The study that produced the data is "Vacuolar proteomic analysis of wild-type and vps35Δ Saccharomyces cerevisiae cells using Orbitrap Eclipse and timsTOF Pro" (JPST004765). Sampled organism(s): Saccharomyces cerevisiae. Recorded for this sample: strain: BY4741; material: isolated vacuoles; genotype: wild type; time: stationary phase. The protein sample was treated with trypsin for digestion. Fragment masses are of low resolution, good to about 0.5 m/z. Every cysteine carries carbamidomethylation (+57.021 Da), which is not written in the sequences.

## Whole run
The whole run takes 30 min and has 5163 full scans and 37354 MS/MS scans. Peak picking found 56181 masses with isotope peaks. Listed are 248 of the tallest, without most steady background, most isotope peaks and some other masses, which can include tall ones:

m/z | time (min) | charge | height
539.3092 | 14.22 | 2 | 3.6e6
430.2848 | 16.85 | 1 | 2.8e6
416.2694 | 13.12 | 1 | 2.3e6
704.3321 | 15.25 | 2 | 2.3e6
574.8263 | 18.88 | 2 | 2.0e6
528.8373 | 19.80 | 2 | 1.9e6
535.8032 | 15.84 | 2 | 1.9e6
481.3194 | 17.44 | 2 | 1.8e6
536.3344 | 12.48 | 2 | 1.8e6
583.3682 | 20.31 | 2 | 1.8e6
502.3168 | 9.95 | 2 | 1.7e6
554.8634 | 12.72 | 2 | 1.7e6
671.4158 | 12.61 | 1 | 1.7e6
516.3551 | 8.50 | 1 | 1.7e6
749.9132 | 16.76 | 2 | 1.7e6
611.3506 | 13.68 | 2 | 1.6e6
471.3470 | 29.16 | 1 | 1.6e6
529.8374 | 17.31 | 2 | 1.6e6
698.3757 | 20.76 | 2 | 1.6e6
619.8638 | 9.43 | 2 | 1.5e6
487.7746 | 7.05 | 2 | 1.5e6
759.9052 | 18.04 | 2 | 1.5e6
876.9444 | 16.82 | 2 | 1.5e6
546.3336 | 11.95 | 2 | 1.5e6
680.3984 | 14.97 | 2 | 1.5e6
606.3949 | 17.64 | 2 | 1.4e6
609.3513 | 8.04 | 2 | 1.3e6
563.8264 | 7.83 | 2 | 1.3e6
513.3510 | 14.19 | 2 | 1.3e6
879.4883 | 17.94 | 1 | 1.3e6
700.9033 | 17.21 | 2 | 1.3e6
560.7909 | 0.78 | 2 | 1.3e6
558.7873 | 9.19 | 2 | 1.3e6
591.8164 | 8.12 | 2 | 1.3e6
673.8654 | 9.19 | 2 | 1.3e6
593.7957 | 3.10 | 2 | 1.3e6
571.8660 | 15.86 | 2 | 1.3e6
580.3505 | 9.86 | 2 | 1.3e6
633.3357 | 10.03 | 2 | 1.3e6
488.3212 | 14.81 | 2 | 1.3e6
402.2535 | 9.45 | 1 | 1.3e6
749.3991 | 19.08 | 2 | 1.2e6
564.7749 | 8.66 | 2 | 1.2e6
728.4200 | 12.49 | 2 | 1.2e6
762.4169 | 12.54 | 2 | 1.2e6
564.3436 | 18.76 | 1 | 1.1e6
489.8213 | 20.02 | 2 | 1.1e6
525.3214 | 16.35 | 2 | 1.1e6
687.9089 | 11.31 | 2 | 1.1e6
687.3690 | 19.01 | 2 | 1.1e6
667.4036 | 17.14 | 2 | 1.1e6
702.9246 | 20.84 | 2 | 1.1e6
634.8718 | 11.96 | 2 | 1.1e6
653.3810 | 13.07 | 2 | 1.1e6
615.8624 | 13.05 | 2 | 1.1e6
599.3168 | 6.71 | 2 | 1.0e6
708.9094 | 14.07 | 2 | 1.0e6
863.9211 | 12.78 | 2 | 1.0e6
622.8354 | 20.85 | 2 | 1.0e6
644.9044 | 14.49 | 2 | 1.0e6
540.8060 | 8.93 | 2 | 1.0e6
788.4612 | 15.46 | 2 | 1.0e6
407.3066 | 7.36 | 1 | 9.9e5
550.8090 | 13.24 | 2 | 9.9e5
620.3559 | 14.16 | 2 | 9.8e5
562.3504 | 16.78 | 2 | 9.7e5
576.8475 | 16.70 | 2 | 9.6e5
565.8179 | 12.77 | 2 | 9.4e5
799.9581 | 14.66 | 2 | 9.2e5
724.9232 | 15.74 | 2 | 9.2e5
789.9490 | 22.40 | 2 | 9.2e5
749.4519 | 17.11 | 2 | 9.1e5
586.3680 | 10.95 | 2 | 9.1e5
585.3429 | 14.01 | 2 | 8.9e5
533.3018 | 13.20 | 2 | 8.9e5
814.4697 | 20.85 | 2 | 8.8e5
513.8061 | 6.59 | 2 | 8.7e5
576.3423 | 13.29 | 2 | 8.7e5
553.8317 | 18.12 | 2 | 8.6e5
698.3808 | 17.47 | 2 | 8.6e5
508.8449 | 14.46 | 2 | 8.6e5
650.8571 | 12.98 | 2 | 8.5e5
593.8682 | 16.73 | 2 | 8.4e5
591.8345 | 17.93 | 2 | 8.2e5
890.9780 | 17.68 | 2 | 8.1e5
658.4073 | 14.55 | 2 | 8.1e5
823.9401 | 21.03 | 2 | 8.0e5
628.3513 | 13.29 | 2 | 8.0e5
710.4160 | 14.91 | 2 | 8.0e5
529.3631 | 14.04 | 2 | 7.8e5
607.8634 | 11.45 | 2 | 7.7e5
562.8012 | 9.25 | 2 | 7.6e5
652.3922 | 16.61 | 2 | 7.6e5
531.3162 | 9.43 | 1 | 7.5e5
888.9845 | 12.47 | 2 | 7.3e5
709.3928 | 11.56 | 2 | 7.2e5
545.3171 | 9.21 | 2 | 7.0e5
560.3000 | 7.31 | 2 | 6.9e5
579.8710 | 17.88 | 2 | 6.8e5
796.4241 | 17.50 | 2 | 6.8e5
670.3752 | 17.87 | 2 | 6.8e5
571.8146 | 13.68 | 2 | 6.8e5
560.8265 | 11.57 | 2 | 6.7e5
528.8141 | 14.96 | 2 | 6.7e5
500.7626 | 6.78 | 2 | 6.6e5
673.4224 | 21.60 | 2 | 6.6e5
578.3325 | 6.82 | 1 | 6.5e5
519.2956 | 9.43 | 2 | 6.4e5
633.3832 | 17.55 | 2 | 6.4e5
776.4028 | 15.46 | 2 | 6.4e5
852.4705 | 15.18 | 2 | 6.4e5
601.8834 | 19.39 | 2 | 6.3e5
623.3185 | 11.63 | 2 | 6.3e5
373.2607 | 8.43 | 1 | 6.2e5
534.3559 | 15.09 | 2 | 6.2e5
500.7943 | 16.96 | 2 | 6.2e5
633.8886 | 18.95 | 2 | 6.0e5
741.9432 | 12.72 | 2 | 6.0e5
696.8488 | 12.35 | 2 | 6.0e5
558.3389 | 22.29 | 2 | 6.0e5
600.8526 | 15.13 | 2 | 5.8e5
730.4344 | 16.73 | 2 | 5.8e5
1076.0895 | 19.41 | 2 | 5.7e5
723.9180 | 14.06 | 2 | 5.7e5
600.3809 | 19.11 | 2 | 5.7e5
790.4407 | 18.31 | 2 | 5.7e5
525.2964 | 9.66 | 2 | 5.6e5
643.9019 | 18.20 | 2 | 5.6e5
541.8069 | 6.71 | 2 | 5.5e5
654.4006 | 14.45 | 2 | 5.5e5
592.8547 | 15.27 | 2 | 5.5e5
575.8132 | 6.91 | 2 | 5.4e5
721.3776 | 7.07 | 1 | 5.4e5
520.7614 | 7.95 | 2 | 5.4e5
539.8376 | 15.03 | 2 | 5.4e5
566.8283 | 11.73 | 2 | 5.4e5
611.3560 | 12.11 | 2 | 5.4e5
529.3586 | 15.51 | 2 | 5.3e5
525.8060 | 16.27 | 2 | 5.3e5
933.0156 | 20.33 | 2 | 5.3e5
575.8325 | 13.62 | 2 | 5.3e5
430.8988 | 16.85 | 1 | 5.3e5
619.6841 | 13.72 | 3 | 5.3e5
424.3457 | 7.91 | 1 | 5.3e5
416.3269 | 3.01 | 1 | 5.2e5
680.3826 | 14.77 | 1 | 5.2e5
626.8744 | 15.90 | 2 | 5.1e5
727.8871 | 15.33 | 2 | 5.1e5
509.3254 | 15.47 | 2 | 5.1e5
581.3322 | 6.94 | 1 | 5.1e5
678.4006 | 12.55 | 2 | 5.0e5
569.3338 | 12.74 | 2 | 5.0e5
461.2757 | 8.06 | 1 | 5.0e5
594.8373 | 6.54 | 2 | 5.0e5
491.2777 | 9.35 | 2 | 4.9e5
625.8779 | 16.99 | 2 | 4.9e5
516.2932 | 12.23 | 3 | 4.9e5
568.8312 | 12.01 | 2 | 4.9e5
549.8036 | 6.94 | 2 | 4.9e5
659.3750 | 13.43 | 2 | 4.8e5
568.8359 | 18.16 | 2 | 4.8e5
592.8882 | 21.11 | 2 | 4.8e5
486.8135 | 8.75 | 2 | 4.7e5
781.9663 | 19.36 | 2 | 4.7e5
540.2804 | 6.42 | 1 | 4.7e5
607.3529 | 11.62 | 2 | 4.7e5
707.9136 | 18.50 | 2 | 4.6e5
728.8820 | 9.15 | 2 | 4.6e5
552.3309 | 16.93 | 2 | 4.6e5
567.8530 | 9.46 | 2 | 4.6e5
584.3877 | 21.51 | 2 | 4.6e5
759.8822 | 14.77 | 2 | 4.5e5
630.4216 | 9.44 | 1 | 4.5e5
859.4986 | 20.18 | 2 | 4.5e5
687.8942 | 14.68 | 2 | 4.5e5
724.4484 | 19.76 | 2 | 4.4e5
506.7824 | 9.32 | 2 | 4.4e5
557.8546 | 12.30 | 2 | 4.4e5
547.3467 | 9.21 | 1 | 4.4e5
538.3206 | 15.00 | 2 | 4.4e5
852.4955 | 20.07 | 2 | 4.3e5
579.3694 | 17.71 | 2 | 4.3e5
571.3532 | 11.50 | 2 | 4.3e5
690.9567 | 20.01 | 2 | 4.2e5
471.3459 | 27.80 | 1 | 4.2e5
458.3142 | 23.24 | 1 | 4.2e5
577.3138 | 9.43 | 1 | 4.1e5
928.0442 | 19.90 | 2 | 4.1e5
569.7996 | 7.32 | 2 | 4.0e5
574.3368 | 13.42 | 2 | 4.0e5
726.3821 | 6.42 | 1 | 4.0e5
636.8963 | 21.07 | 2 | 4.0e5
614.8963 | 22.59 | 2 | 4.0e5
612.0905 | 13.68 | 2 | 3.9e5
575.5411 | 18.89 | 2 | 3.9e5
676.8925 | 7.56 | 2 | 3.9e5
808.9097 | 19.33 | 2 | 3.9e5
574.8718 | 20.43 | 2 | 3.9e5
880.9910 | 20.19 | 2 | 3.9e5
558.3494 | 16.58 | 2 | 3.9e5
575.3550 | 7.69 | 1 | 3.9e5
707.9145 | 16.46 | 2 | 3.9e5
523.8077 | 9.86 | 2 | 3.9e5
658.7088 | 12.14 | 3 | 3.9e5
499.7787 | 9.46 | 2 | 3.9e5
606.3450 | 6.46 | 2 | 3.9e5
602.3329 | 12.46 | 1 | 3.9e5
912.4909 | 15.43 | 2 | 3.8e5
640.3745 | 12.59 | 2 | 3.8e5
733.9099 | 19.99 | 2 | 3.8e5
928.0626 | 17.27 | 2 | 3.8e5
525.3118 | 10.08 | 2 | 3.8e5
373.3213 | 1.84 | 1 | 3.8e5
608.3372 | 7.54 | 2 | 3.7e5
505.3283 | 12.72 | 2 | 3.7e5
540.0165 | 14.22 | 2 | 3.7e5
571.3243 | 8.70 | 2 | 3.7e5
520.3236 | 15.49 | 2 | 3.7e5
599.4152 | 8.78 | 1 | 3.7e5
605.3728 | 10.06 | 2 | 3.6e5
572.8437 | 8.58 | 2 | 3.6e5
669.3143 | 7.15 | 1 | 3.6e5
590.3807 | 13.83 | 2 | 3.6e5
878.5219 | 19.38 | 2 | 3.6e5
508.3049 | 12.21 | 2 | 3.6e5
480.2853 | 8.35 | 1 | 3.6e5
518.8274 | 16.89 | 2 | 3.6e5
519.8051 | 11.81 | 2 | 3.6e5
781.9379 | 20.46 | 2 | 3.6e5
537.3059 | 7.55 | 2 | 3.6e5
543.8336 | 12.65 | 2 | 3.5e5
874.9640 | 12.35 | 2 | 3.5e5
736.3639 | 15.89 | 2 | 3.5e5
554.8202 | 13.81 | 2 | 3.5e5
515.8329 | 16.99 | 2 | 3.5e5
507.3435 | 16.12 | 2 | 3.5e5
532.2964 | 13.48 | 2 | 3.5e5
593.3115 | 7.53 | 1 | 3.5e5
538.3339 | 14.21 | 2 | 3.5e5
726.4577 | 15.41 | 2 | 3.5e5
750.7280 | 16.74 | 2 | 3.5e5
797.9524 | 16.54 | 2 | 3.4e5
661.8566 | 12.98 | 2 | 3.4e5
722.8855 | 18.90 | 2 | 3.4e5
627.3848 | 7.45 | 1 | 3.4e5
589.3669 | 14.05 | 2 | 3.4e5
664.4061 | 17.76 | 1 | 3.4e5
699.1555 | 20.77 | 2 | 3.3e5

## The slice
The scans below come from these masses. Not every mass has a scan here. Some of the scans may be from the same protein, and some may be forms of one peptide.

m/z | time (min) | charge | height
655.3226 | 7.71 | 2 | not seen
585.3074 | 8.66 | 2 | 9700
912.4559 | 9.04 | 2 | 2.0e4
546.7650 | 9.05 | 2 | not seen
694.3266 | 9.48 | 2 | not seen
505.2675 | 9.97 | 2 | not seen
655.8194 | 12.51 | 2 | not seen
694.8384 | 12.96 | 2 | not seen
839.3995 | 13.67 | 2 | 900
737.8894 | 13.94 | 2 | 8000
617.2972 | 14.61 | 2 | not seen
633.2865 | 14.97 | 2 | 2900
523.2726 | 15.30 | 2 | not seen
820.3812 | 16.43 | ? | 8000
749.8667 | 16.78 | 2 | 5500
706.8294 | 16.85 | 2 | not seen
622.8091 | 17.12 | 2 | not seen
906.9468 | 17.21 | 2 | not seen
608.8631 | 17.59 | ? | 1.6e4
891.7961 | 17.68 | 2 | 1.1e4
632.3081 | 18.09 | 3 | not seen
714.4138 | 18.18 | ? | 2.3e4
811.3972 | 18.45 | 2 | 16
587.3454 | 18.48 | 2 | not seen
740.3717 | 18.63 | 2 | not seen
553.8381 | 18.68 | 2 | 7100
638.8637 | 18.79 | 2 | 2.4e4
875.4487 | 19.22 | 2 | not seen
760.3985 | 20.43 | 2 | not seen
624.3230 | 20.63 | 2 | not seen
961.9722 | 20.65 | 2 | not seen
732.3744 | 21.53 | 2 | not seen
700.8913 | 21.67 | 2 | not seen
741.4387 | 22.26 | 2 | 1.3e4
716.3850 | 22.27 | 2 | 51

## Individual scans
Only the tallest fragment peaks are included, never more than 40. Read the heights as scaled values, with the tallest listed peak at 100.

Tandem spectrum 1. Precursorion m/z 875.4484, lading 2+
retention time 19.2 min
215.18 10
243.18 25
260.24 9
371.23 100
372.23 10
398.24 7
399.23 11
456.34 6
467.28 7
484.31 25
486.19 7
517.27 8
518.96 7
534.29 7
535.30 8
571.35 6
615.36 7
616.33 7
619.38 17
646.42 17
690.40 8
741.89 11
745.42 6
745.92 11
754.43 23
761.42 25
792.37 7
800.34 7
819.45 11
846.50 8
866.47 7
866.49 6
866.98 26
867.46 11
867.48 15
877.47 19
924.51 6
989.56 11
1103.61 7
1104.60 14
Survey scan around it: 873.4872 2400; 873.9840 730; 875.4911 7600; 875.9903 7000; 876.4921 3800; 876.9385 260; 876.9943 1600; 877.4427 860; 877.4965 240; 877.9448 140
Possible sequences:
1. IEQLYNLDDDSIALK (confidence 99%)
Ion assignments: y2 at 260.24, y6 at 646.42, y10 at 1103.61, y12^2 at 690.40, y13^2 at 754.43, b2 at 243.18, b3 at 371.23, b4 at 484.31, b9 at 1104.60, y13-H2O^2 at 745.42, b4-NH3 at 467.28, a2 at 215.18, a4 at 456.34, a5 at 619.38, a7 at 846.50, b6 or y7 at 761.42, y9 or b8 at 989.56, prec-H2O^2 at 866.47, b3 iso1 at 372.23

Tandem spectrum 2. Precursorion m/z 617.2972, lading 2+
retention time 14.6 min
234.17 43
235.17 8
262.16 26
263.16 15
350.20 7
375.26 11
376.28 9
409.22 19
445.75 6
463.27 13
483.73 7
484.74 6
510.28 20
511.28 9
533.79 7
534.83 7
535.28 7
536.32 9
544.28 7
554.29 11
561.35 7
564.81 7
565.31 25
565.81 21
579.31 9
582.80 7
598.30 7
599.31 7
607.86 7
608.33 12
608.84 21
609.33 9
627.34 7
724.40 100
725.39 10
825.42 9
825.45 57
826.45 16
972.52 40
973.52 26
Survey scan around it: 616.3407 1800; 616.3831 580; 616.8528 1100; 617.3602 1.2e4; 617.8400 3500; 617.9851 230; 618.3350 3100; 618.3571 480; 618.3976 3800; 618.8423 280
Possible sequences:
1. NFFTPDHLDK (confidence 99%)
Ion assignments: y3 at 375.26, y5 at 627.34, y6 at 724.40, y7 at 825.45, y8 at 972.52, b3 at 409.22, b4 at 510.28, b9^2 at 544.28, a2 at 234.17, a5 at 579.31, b2 or y2 at 262.16, prec-H2O^2 at 608.33, b4 iso1 at 511.28, y6 iso1 at 725.39, y7 iso1 at 826.45, y8 iso1 at 973.52

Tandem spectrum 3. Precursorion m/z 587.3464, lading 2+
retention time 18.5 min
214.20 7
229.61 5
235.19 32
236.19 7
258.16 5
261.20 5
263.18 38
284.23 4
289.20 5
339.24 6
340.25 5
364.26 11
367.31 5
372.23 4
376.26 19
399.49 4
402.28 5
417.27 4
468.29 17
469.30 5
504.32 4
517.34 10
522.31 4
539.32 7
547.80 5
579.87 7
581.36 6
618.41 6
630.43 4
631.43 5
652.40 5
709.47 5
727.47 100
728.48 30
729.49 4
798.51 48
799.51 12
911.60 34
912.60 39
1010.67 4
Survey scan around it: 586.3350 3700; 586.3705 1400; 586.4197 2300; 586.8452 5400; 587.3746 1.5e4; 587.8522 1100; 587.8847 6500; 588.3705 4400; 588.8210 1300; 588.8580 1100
Possible sequences:
1. KSVVVITADNK (confidence 65%)
2. other (confidence 35%)
Ion assignments: y2 at 261.20, y3 at 376.26, b7 at 727.47, b7^2 at 364.26, b8 at 798.51, b7-H2O at 709.47, b10-NH3 at 1010.67, b7 iso1 at 728.48, b8 iso1 at 799.51

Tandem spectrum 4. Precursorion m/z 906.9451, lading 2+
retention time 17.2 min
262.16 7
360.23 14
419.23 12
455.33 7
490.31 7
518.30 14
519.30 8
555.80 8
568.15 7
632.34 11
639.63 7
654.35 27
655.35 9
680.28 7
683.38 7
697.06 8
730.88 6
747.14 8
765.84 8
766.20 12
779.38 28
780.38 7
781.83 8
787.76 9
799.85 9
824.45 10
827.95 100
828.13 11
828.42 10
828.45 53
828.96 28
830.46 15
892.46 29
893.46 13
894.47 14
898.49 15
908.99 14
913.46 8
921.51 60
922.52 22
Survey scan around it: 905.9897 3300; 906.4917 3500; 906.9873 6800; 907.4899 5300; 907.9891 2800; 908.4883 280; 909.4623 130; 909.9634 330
Possible sequences:
1. ASPYVNM(ox)IPGLSYQEK (confidence 99%)
Ion assignments: y5 at 654.35, y7 at 824.45, y8 at 921.51, y14^2 at 827.95, b4 at 419.23, b5 at 518.30, b6 at 632.34, b7 at 779.38, b8 at 892.46, a5 at 490.31, y5 iso1 at 655.35, b7 iso1 at 780.38, b8 iso1 at 893.46, y8 iso1 at 922.52

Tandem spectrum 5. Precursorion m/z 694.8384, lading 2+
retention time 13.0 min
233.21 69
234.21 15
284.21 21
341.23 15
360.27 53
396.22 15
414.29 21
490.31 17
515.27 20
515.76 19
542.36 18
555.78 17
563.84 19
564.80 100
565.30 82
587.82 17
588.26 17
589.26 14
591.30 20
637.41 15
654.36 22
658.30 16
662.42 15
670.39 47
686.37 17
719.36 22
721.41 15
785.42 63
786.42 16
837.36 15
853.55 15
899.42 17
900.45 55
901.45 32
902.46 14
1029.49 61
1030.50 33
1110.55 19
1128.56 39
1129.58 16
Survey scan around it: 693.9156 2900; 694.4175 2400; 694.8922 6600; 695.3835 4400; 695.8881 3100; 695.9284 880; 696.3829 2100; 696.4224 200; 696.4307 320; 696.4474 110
Possible sequences:
1. FIVEDDESLGHK (confidence 99%)
Ion assignments: y2 at 284.21, y3 at 341.23, y6 at 670.39, y7 at 785.42, y8 at 900.45, y9 at 1029.49, y9^2 at 515.27, y10 at 1128.56, y10^2 at 564.80, b3 at 360.27, b6 at 719.36, y10-H2O at 1110.55, y10-H2O^2 at 555.78, a2 at 233.21, y7 iso1 at 786.42, y8 iso1 at 901.45, y9 iso1 at 1030.50, y10 iso1 at 1129.58

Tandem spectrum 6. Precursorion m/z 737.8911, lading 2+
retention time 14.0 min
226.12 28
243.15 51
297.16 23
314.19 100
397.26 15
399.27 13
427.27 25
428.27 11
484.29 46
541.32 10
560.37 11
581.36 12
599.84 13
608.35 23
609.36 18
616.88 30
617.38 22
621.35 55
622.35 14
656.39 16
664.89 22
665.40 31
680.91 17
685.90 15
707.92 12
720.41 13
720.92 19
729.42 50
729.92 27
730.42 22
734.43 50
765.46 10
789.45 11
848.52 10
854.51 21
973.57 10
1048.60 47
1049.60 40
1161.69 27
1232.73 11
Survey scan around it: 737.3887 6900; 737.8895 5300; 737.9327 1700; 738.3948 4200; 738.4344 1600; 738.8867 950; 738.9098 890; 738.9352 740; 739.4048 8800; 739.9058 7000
Possible sequences:
1. NQALGGSLLHSHIQ (confidence 99%)
Ion assignments: y3 at 397.26, y5 at 621.35, y6 at 734.43, y10 at 1048.60, y11 at 1161.69, y11^2 at 581.36, y12 at 1232.73, y12^2 at 616.88, y13^2 at 680.91, b2 at 243.15, b3 at 314.19, b4 at 427.27, b6 at 541.32, b9 at 854.51, b13^2 at 664.89, b2-NH3 at 226.12, b3-NH3 at 297.16, a4 at 399.27, y4 or b5 at 484.29, b10-H2O or y9-H2O at 973.57, y5 iso1 at 622.35

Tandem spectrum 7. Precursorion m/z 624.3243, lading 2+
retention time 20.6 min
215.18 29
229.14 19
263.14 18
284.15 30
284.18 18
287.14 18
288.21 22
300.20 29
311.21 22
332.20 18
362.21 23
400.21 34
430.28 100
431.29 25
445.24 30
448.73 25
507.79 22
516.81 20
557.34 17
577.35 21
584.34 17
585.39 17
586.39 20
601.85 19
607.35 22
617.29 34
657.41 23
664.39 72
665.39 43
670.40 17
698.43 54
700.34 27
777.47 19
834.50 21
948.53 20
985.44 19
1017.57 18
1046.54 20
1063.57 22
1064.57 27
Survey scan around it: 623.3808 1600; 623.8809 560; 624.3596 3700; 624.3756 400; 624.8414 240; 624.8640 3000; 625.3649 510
Possible sequences:
1. AIDNGLSFPWK (confidence 99%)
Ion assignments: y3 at 430.28, y4 at 577.35, y5 at 664.39, y6 at 777.47, y7 at 834.50, y8 at 948.53, y9 at 1063.57, b3 at 300.20, b6 at 584.34, y9-NH3 at 1046.54, y3 iso1 at 431.29

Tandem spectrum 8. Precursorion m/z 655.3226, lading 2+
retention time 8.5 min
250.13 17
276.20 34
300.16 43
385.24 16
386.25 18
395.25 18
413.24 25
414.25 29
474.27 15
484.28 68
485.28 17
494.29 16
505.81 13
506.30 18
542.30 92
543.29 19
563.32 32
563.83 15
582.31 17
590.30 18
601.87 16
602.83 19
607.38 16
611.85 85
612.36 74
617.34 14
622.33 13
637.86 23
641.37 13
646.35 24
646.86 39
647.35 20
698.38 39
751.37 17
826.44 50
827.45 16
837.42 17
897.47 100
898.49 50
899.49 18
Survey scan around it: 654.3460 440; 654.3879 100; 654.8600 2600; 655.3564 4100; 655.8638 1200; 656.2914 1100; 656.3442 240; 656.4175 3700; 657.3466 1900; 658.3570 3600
Possible sequences:
1. SPDIAQGVHEEK (confidence 99%)
Ion assignments: y2 at 276.20, y4 at 542.30, y5 at 641.37, y6 at 698.38, y7 at 826.44, y8 at 897.47, y9^2 at 505.81, y10^2 at 563.32, y11^2 at 611.85, b3 at 300.16, b4 at 413.24, b5 at 484.28, b6 at 612.36, b11^2 at 582.31, b4-H2O at 395.25, b8-NH3 at 751.37, a4 at 385.24, prec-H2O^2 at 646.35, b5 iso1 at 485.28, y4 iso1 at 543.29, y7 iso1 at 827.45, y8 iso1 at 898.49

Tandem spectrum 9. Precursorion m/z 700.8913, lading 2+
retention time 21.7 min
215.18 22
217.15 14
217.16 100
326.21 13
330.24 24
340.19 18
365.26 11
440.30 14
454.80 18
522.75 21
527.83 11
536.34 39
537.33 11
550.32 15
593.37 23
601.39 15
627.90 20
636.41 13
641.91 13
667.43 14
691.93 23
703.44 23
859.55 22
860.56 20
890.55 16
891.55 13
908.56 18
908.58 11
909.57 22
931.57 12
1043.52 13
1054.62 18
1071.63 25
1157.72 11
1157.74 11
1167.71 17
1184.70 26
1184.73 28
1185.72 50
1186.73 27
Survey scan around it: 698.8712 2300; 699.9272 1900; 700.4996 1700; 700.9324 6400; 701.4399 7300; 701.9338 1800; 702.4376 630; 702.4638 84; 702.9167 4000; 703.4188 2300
Possible sequences:
1. ELDLARPIYLPT (confidence 99%)
Ion assignments: y2 at 217.16, y6 at 703.44, y7 at 859.55, y9 at 1043.52, y11^2 at 636.41, b8 at 908.56, b8^2 at 454.80, b9 at 1071.63, b9^2 at 536.34, b10 at 1184.73, b3-H2O at 340.19, b8-H2O at 890.55, b9-NH3 at 1054.62, b10-NH3 at 1167.71, a2 at 215.18, y3 or a3 at 330.24, prec-H2O^2 at 691.93

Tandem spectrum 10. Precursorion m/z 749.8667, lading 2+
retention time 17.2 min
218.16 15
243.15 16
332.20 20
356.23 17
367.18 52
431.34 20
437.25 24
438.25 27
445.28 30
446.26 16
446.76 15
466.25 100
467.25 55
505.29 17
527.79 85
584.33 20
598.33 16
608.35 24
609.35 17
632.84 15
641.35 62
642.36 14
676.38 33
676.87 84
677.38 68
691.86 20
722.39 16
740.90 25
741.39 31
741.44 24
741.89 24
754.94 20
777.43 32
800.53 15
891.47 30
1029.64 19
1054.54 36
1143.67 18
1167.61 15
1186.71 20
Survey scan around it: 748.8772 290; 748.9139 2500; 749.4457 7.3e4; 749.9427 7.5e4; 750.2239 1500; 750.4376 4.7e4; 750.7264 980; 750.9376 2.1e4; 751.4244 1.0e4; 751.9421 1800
Possible sequences: unknown

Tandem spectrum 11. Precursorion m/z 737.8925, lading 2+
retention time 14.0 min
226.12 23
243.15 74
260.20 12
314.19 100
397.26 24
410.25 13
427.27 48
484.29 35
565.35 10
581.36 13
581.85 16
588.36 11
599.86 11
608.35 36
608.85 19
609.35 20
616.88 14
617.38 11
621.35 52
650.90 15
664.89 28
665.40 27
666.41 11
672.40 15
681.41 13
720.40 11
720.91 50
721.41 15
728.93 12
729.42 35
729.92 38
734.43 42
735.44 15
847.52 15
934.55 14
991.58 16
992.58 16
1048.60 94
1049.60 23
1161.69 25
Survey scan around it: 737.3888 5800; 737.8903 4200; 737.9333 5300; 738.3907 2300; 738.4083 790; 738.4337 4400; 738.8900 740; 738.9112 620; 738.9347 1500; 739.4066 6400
Same precursor as scan 6 and at about the same time. The peaks in common include that scan's b13^2, y3, y5, y6, y10, y11, y11^2 and y12^2.
Possible sequences:
1. NQALGGSLLHSHIQ (confidence 99%)
Ion assignments: y2 at 260.20, y3 at 397.26, y5 at 621.35, y6 at 734.43, y7 at 847.52, y8 at 934.55, y10 at 1048.60, y11 at 1161.69, y11^2 at 581.36, y12^2 at 616.88, b2 at 243.15, b3 at 314.19, b4 at 427.27, b12^2 at 608.35, b13^2 at 664.89, b2-NH3 at 226.12, b4-NH3 at 410.25, y4 or b5 at 484.29, y9 or b10 at 991.58, prec-H2O^2 at 728.93, y6 iso1 at 735.44, y10 iso1 at 1049.60

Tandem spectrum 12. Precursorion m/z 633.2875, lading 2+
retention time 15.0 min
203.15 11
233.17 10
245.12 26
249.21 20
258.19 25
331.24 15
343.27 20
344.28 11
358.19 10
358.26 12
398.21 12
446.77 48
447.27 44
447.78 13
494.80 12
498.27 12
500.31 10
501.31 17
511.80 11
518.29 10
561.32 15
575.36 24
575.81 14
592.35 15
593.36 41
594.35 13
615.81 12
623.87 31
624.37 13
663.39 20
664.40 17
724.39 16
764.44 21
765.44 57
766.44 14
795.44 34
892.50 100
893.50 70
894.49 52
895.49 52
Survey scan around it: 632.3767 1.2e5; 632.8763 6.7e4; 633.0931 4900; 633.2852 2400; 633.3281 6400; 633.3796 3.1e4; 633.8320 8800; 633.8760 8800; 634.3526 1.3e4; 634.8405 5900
Possible sequences:
1. DEEPYGPFSPK (confidence 99%)
Ion assignments: y3 at 331.24, y5 at 575.36, y7 at 795.44, y7^2 at 398.21, y8 at 892.50, y8^2 at 446.77, y10^2 at 575.81, b2 at 245.12, prec-H2O^2 at 623.87, y8 iso1 at 893.50

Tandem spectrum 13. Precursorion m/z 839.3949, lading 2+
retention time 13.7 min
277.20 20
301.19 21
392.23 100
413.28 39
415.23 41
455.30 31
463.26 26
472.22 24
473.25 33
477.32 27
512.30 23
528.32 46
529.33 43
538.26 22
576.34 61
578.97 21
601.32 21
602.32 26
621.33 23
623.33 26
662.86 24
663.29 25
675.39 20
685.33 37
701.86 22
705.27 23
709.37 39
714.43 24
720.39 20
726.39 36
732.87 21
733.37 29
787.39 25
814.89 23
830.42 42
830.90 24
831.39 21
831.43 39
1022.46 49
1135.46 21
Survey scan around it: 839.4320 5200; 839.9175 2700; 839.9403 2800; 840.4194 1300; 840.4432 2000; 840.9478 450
Possible sequences:
1. LYDIASGQTQQIGM(ox)H (confidence 98%)
Ion assignments: y4 at 473.25, y5 at 601.32, b2 at 277.20, b3 at 392.23, b5 at 576.34, b6 at 663.29, b7 at 720.39, y4-H2O at 455.30, a4 at 477.32

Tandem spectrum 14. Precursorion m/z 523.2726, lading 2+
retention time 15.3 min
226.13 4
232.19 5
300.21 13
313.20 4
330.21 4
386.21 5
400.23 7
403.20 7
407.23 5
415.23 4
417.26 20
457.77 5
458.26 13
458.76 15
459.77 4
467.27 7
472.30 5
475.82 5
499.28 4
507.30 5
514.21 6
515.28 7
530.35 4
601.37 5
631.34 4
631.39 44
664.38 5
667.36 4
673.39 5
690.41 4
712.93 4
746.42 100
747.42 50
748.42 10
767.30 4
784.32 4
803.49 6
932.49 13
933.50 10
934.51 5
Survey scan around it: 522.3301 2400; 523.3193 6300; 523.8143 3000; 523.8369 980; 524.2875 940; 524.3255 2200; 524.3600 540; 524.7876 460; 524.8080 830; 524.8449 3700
Possible sequences:
1. LWDTLNAGR (confidence 99%)
Ion assignments: y2 at 232.19, y4 at 417.26, y5 at 530.35, y6 at 631.39, y7 at 746.42, y8 at 932.49, b2 at 300.21, b3 at 415.23, y4-NH3 at 400.23, a5 at 601.37, y7 iso1 at 747.42, y8 iso1 at 933.50

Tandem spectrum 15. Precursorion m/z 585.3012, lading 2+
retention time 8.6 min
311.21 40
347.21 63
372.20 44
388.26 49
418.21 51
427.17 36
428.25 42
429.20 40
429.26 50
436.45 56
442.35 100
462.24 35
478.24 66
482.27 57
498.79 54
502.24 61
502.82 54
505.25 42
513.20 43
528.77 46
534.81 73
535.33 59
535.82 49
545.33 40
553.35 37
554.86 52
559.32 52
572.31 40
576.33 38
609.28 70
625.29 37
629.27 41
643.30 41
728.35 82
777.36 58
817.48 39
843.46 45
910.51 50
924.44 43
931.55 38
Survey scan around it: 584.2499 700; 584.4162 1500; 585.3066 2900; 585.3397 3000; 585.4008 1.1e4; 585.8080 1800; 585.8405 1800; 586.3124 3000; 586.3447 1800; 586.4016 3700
Possible sequences:
1. THNM(ox)EVPVVK (confidence 99%)
Ion assignments: y4 at 442.35, y7 at 817.48, y8 at 931.55, y9^2 at 534.81, b5 at 629.27, b6 at 728.35, b8 at 924.44, prec-H2O^2 at 576.33

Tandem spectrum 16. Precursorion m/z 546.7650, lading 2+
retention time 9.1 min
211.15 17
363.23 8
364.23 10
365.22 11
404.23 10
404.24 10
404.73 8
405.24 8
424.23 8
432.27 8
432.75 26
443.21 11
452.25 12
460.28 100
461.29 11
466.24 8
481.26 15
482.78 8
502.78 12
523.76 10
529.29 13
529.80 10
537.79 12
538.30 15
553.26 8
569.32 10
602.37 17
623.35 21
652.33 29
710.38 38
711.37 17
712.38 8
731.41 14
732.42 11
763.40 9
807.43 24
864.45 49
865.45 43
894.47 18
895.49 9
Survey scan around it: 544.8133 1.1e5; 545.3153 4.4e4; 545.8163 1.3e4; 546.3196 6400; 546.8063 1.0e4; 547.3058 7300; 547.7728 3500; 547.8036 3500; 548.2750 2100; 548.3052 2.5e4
Possible sequences:
1. EVGPSYPSEK (confidence 99%)
Ion assignments: y3 at 363.23, y4 at 460.28, y5 at 623.35, y6 at 710.38, y7 at 807.43, y7^2 at 404.24, y8 at 864.45, y8^2 at 432.75, y4-NH3 at 443.21, b2-H2O at 211.15, b4-H2O at 365.22, b5-H2O at 452.25, prec-H2O^2 at 537.79, y4 iso1 at 461.29, y6 iso1 at 711.37

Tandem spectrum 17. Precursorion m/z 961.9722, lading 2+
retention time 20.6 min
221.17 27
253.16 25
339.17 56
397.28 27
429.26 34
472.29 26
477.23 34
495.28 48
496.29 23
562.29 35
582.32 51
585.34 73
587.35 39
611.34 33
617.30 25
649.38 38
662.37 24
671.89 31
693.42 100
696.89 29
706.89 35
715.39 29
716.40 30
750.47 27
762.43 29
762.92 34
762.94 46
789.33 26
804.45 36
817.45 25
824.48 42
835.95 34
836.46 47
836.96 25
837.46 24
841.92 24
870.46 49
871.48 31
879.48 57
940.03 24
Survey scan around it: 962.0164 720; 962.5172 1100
Possible sequences:
1. LETHLVPYTDTASIESF (confidence 80%)
2. other (confidence 20%)
Ion assignments: y2 at 253.16, y4 at 495.28, y5 at 582.32, b6 at 693.42, a7 at 762.43

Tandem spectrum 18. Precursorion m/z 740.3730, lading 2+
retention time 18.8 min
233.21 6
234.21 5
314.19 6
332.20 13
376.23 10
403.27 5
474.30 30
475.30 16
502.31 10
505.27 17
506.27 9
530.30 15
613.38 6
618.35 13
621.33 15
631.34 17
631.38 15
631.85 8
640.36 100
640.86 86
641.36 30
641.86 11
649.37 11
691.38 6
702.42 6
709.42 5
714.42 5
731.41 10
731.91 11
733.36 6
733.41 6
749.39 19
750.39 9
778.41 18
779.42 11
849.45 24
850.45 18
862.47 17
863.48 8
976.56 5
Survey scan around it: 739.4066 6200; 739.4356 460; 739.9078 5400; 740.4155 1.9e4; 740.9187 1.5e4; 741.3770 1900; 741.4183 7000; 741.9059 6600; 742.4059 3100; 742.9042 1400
Possible sequences:
1. IFDELLQM(ox)PETK (confidence 99%)
Ion assignments: y4 at 474.30, y5 at 621.33, y6 at 749.39, y7 at 862.47, b3 at 376.23, b4 at 505.27, b5 at 618.35, b6-NH3 at 714.42, a2 at 233.21, y6 iso1 at 750.39, y7 iso1 at 863.48

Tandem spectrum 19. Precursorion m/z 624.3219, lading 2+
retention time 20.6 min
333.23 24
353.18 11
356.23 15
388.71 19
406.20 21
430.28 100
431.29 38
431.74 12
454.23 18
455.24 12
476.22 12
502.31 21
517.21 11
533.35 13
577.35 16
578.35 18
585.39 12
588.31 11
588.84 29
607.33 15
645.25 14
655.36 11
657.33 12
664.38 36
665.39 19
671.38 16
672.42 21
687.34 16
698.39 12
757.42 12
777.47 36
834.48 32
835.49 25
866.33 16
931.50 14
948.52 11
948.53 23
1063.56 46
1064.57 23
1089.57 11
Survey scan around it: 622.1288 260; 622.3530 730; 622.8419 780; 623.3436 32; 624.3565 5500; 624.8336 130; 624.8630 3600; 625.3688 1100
The same precursor as scan 7 and at about the same time. Recurring here: that scan's y3, y4, y5, y6, y7, y8 and y9.
Possible sequences:
1. AIDNGLSFPWK (confidence 99%)
Ion assignments: y2 at 333.23, y3 at 430.28, y4 at 577.35, y5 at 664.38, y6 at 777.47, y7 at 834.48, y8 at 948.53, y9 at 1063.56, y10^2 at 588.84, b7 at 671.38, y8-NH3 at 931.50, b5-NH3 at 454.23, y3 iso1 at 431.29, y5 iso1 at 665.39, y9 iso1 at 1064.57

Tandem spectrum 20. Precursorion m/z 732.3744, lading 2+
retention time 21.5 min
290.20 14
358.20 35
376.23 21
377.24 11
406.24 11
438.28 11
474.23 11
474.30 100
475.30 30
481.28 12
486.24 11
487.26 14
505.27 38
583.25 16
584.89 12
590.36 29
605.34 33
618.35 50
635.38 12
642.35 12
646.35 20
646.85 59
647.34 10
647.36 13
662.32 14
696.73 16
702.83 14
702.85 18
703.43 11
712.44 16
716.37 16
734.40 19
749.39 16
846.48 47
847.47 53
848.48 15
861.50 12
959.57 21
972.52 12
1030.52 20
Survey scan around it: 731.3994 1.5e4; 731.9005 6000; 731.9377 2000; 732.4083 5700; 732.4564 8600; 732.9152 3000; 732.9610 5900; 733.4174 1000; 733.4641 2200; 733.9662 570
Compared with scan 18, the neutral mass is about 16.00 Da lighter. The peaks in common include that scan's b3, b4, b5 and y4. Shifted by that mass: scan 18's y5 to 605.34, y7 to 846.48.
Possible sequences:
1. IFDELLQMPETK (confidence 99%)
Ion assignments: y3 at 377.24, y4 at 474.30, y5 at 605.34, y7 at 846.48, y8 at 959.57, b3 at 376.23, b4 at 505.27, b5 at 618.35, y6-NH3 at 716.37, b3-H2O at 358.20, b4-H2O at 487.26, b8-H2O at 972.52, a5 at 590.36, a6 at 703.43, y4 iso1 at 475.30

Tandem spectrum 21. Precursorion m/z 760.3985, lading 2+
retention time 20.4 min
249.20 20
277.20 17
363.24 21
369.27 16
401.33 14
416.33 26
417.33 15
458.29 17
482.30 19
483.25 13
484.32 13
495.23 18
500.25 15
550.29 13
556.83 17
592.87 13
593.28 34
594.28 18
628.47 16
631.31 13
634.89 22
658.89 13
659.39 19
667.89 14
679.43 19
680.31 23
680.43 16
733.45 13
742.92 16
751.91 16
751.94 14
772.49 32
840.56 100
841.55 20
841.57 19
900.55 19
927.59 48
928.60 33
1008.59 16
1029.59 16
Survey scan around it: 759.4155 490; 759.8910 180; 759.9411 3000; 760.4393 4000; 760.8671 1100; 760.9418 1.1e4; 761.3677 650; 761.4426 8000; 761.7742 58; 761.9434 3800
Possible sequences:
1. FGMQESPDLVGVLK (confidence 50%)
2. other (confidence 50%)
Ion assignments: y4 at 416.33, y6 at 628.47, y8 at 840.56, y9 at 927.59, y11^2 at 592.87, b5 at 593.28, b6 at 680.31, b5 iso1 at 594.28, y8 iso1 at 841.55, y9 iso1 at 928.60

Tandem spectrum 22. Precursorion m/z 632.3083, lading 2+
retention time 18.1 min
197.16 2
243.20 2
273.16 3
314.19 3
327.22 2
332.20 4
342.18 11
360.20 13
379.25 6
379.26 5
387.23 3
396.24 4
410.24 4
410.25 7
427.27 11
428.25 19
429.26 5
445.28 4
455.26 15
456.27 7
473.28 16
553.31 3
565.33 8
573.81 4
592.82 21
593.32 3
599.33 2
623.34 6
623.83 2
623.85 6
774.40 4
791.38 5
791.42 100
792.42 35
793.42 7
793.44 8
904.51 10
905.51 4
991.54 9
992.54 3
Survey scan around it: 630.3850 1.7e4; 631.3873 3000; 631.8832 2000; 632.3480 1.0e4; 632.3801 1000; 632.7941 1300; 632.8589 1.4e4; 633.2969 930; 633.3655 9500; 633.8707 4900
Possible sequences:
1. TGNSLPEWGFR (confidence 99%)
Ion assignments: y3 at 379.25, y4 at 565.33, y6 at 791.42, y6^2 at 396.24, y7 at 904.51, y8 at 991.54, b3 at 273.16, b4 at 360.20, b5 at 473.28, y6-NH3 at 774.40, b4-H2O at 342.18, b5-H2O at 455.26, a4 at 332.20, a5 at 445.28, prec-H2O^2 at 623.34, y6 iso1 at 792.42, y7 iso1 at 905.51, y8 iso1 at 992.54

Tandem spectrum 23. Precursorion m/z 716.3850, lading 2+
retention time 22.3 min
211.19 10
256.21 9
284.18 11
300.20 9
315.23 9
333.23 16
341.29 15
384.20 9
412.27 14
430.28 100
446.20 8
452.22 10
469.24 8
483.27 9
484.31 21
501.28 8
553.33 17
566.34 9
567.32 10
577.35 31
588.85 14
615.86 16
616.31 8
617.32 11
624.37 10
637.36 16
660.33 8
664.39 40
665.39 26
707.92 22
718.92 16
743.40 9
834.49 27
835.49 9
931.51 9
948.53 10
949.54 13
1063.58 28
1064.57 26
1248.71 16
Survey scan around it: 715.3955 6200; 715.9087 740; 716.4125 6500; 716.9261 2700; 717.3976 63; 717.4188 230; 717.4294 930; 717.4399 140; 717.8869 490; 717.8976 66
Against scan 7, this peptide measures about 184.12 Da heavier. Recurring here: that scan's y3, y4, y5, y7, y8 and y9. Moved by the same mass: that scan's b3 to 484.31 (b5 here).
Possible sequences:
1. LAAIDNGLSFPWK (confidence 99%)
Ion assignments: y2 at 333.23, y3 at 430.28, y4 at 577.35, y5 at 664.39, y7 at 834.49, y8 at 948.53, y9 at 1063.58, y10^2 at 588.85, y11^2 at 624.37, y12^2 at 660.33, b3 at 256.21, b5 at 484.31, y2-H2O at 315.23, y3-H2O at 412.27, y8-NH3 at 931.51, b7-H2O at 637.36, a4 at 341.29, y7 iso1 at 835.49

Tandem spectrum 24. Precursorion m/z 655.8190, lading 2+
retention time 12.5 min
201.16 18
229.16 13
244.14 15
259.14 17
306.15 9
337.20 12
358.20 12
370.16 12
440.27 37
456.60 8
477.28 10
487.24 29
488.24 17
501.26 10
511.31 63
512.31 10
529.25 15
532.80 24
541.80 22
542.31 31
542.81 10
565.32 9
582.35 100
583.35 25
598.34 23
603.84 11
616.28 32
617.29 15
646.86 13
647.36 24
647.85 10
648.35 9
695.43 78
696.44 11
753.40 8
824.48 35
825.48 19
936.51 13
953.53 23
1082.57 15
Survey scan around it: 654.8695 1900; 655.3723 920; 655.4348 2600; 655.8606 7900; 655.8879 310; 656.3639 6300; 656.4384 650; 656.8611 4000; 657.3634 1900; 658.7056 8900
Possible sequences:
1. DIEEELAAHQR (confidence 99%)
Ion assignments: y3 at 440.27, y4 at 511.31, y5 at 582.35, y6 at 695.43, y7 at 824.48, y8 at 953.53, y8^2 at 477.28, y9 at 1082.57, y9^2 at 541.80, b2 at 229.16, b3 at 358.20, b4 at 487.24, b5 at 616.28, y5-NH3 at 565.32, y8-NH3 at 936.51, a2 at 201.16, y10^2 or b5-H2O at 598.34, prec-H2O^2 at 646.86, y4 iso1 at 512.31, y5 iso1 at 583.35, b5 iso1 at 617.29, y6 iso1 at 696.44, y7 iso1 at 825.48

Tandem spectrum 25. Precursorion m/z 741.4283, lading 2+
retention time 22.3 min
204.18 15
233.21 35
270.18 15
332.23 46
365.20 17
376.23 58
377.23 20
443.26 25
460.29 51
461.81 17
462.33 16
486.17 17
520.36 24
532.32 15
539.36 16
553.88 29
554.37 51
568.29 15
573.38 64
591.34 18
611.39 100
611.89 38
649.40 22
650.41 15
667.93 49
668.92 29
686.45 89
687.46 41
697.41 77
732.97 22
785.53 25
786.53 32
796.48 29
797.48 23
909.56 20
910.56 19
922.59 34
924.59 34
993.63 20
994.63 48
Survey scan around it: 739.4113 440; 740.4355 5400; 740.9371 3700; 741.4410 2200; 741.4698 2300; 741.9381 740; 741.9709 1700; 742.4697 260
Possible sequences:
1. FIDLAHVLLQQGK (confidence 99%)
Ion assignments: y2 at 204.18, y3 at 332.23, y4 at 460.29, y5 at 573.38, y6 at 686.45, y7 at 785.53, y8 at 922.59, y8^2 at 461.81, y9 at 993.63, y10^2 at 553.88, y11^2 at 611.39, y12^2 at 667.93, b3 at 376.23, b6 at 697.41, b7 at 796.48, b8 at 909.56, y4-NH3 at 443.26, a2 at 233.21, a5 at 532.32, b3 iso1 at 377.23, y6 iso1 at 687.46

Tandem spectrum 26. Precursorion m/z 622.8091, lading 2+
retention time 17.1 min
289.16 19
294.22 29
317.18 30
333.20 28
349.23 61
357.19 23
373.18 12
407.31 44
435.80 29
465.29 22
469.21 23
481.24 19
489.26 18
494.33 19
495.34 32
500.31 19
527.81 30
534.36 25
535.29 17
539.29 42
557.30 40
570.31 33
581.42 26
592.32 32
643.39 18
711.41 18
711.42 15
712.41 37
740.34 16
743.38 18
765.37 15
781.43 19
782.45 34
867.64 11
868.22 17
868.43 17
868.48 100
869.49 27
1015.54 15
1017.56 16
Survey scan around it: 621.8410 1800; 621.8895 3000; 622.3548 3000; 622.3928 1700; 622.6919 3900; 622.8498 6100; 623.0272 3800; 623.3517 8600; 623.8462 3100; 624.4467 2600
Possible sequences:
1. ATGFSAESSLFK (confidence 99%)
Ion assignments: y2 at 294.22, y3 at 407.31, y4 at 494.33, y5 at 581.42, y7 at 781.43, y8 at 868.48, y9 at 1015.54, a4 at 349.23, y8 iso1 at 869.49

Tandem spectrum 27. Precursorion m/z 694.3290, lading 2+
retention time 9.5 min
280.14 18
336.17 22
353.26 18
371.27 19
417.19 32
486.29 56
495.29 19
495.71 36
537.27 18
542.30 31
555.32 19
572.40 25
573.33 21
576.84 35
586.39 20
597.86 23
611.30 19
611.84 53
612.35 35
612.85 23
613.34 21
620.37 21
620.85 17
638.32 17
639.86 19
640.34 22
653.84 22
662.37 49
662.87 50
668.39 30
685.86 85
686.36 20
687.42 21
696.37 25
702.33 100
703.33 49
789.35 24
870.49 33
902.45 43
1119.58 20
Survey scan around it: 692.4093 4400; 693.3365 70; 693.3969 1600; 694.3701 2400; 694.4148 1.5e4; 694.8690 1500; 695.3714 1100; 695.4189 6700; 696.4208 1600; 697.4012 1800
Possible sequences:
1. KLEDLSPSTHNM(ox) (confidence 99%)
Ion assignments: y2 at 280.14, y3 at 417.19, y6 at 702.33, y7 at 789.35, y8 at 902.45, b3 at 371.27, b4 at 486.29, b6 at 686.36, b8 at 870.49, b11^2 at 611.84, b3-H2O at 353.26, b6-H2O at 668.39, y6 iso1 at 703.33

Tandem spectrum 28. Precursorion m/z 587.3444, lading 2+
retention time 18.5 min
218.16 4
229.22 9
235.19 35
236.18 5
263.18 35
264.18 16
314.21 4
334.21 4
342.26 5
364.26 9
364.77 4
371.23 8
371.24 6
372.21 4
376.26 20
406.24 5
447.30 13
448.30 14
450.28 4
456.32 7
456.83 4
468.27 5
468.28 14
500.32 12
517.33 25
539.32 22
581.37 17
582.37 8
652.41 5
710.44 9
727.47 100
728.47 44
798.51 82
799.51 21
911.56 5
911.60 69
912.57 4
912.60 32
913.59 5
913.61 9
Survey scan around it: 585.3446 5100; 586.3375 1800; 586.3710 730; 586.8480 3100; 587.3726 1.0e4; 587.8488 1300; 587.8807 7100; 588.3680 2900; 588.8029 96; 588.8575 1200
Possible sequences:
1. KSVVVITADNK (confidence 70%)
2. other (confidence 30%)
Ion assignments: y3 at 376.26, y4 at 447.30, b7 at 727.47, b7^2 at 364.26, b8 at 798.51, b9 at 913.61, b7-NH3 at 710.44, b7 iso1 at 728.47, b8 iso1 at 799.51

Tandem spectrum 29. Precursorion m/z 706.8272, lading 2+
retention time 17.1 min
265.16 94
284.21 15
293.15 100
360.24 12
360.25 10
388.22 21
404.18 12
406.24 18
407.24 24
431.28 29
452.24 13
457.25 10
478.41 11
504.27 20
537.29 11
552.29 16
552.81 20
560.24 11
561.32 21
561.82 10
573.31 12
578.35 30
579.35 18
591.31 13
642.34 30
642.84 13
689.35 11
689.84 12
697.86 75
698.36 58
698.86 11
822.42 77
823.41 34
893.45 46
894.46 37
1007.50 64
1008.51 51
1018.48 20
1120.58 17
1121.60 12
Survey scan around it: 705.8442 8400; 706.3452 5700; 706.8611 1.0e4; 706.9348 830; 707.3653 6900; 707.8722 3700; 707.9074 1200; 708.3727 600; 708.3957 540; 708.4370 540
Possible sequences:
1. EYINADEFFHK (confidence 99%)
Ion assignments: y2 at 284.21, y3 at 431.28, y4 at 578.35, y6 at 822.42, y7 at 893.45, y8 at 1007.50, y8^2 at 504.27, y9 at 1120.58, y10^2 at 642.34, b2 at 293.15, b3 at 406.24, b5 at 591.31, y4-H2O at 560.24, b3-H2O at 388.22, b5-H2O at 573.31, a2 at 265.16, b6-NH3 or y5-H2O at 689.35, prec-H2O^2 at 697.86, y6 iso1 at 823.41, y8 iso1 at 1008.51, y9 iso1 at 1121.60

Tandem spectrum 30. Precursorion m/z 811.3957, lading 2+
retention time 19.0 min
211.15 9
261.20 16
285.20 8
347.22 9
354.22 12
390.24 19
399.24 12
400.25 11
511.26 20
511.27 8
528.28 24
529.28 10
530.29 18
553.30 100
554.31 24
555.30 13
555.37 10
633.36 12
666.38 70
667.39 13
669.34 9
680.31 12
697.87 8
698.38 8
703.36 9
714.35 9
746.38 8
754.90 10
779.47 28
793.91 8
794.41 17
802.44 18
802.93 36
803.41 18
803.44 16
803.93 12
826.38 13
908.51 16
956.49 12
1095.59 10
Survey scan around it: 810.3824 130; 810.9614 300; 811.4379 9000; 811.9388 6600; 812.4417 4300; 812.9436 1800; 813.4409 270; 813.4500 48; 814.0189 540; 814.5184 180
Possible sequences:
1. LNGNEWELLYENK (confidence 99%)
Ion assignments: y2 at 261.20, y3 at 390.24, y4 at 553.30, y5 at 666.38, y6 at 779.47, y7 at 908.51, y10^2 at 669.34, y11^2 at 697.87, y12^2 at 754.90, b3 at 285.20, b4 at 399.24, b5 at 528.28, b6 at 714.35, b8 at 956.49, b2-NH3 at 211.15, b5-NH3 at 511.26, b7-NH3 at 826.38, prec-H2O^2 at 802.44, b5 iso1 at 529.28, y4 iso1 at 554.31, y5 iso1 at 667.39

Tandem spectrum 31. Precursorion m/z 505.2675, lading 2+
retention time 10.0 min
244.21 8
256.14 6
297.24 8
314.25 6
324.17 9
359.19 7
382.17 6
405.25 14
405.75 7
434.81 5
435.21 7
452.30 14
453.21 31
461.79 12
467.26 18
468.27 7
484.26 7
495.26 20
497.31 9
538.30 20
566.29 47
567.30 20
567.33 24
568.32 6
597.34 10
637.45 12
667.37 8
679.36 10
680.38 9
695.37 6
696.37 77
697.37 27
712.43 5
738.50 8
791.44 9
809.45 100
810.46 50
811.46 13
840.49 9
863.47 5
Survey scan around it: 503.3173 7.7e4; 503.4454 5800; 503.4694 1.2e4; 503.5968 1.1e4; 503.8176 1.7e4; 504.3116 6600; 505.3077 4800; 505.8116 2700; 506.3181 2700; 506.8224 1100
Possible sequences:
1. SLLEDHAPK (confidence 99%)
Ion assignments: y2 at 244.21, y4 at 452.30, y5 at 567.33, y6 at 696.37, y7 at 809.45, y7^2 at 405.25, y8^2 at 461.79, b3 at 314.25, b6 at 695.37, b8 at 863.47, y4-NH3 at 435.21, y6-NH3 at 679.36, y7-H2O at 791.44, a6 at 667.37, a7 at 738.50, y5 iso1 at 568.32, y6 iso1 at 697.37, y7 iso1 at 810.46

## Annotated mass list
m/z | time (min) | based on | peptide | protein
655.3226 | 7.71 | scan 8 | SPDIAQGVHEEK | SAM1
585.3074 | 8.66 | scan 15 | THNM(ox)EVPVVK | HYP2
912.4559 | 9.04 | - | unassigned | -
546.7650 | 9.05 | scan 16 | EVGPSYPSEK | ADO1
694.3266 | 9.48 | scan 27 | KLEDLSPSTHNM(ox) | HYP2
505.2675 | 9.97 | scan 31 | SLLEDHAPK | VPS16
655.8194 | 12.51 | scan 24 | DIEEELAAHQR | RTN2
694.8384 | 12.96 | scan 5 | FIVEDDESLGHK | RPB2
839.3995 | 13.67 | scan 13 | LYDIASGQTQQIGM(ox)H | GLE2
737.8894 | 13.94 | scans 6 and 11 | NQALGGSLLHSHIQ | PMT2
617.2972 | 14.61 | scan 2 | NFFTPDHLDK | ADO1
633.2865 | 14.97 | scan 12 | DEEPYGPFSPK | LSB6
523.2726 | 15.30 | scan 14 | LWDTLNAGR | CIT1
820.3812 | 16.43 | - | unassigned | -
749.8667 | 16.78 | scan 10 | unassigned | -
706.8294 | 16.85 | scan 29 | EYINADEFFHK | LSB6
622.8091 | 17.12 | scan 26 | ATGFSAESSLFK | LIA1
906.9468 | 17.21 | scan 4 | ASPYVNM(ox)IPGLSYQEK | VPS16
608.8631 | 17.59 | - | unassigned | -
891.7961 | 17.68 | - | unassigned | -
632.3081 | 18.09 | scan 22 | TGNSLPEWGFR | PMT2
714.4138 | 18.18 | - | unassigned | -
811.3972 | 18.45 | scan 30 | LNGNEWELLYENK | VPS16
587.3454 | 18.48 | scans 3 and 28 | KSVVVITADNK (uncertain) | UTP4, if the peptide is right
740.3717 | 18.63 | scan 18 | IFDELLQM(ox)PETK | ADO1
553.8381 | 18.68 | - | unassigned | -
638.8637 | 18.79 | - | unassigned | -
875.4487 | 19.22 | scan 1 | IEQLYNLDDDSIALK | VPS16
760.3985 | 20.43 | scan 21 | FGMQESPDLVGVLK (only a guess) | RTN2, if the peptide is right
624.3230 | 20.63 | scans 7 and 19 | AIDNGLSFPWK | LSB6
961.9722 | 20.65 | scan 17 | LETHLVPYTDTASIESF (uncertain) | LSB6, if the peptide is right
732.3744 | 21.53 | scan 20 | IFDELLQMPETK | ADO1
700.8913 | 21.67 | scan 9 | ELDLARPIYLPT | SAM1 (or a close relative)
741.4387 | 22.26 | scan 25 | FIDLAHVLLQQGK | VPS16
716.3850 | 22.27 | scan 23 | LAAIDNGLSFPWK | LSB6

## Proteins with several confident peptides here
- Scans 1, 4, 25, 30 and 31: 5 peptides of Vacuolar protein sorting-associated protein 16 (VPS16, Q03308). These scans cover residues 134-146, 317-325, 510-524, 586-598 and 732-747 of its 798 residues.
- Scans 2, 16, 18 and 20: 3 peptides of Adenosine kinase (ADO1, P47143). These scans cover residues 48-59, 140-149 and 326-335 of its 340 residues.
- Scans 6, 11 and 22: 2 peptides of Dolichyl-phosphate-mannose--protein mannosyltransferase 2 (PMT2, P31382). These scans cover residues 353-366 and 495-505 of its 759 residues.
- Scans 7, 12, 19, 23 and 29: 4 peptides of Phosphatidylinositol 4-kinase LSB6 (LSB6, P42951). These scans cover residues 195-205, 291-301 and 409-421 of its 607 residues. Scan 17 may belong here too.
- Scans 8 and 9: 2 peptides of S-adenosylmethionine synthase 1 (SAM1, P10659). These scans cover residues 101-112 and 350-361 of its 382 residues. 1 of the peptides could also come from a close relative.
- Scans 15 and 27: 2 peptides of Eukaryotic translation initiation factor 5A-1 (HYP2, P23301). These scans cover residues 69-86 of its 157 residues.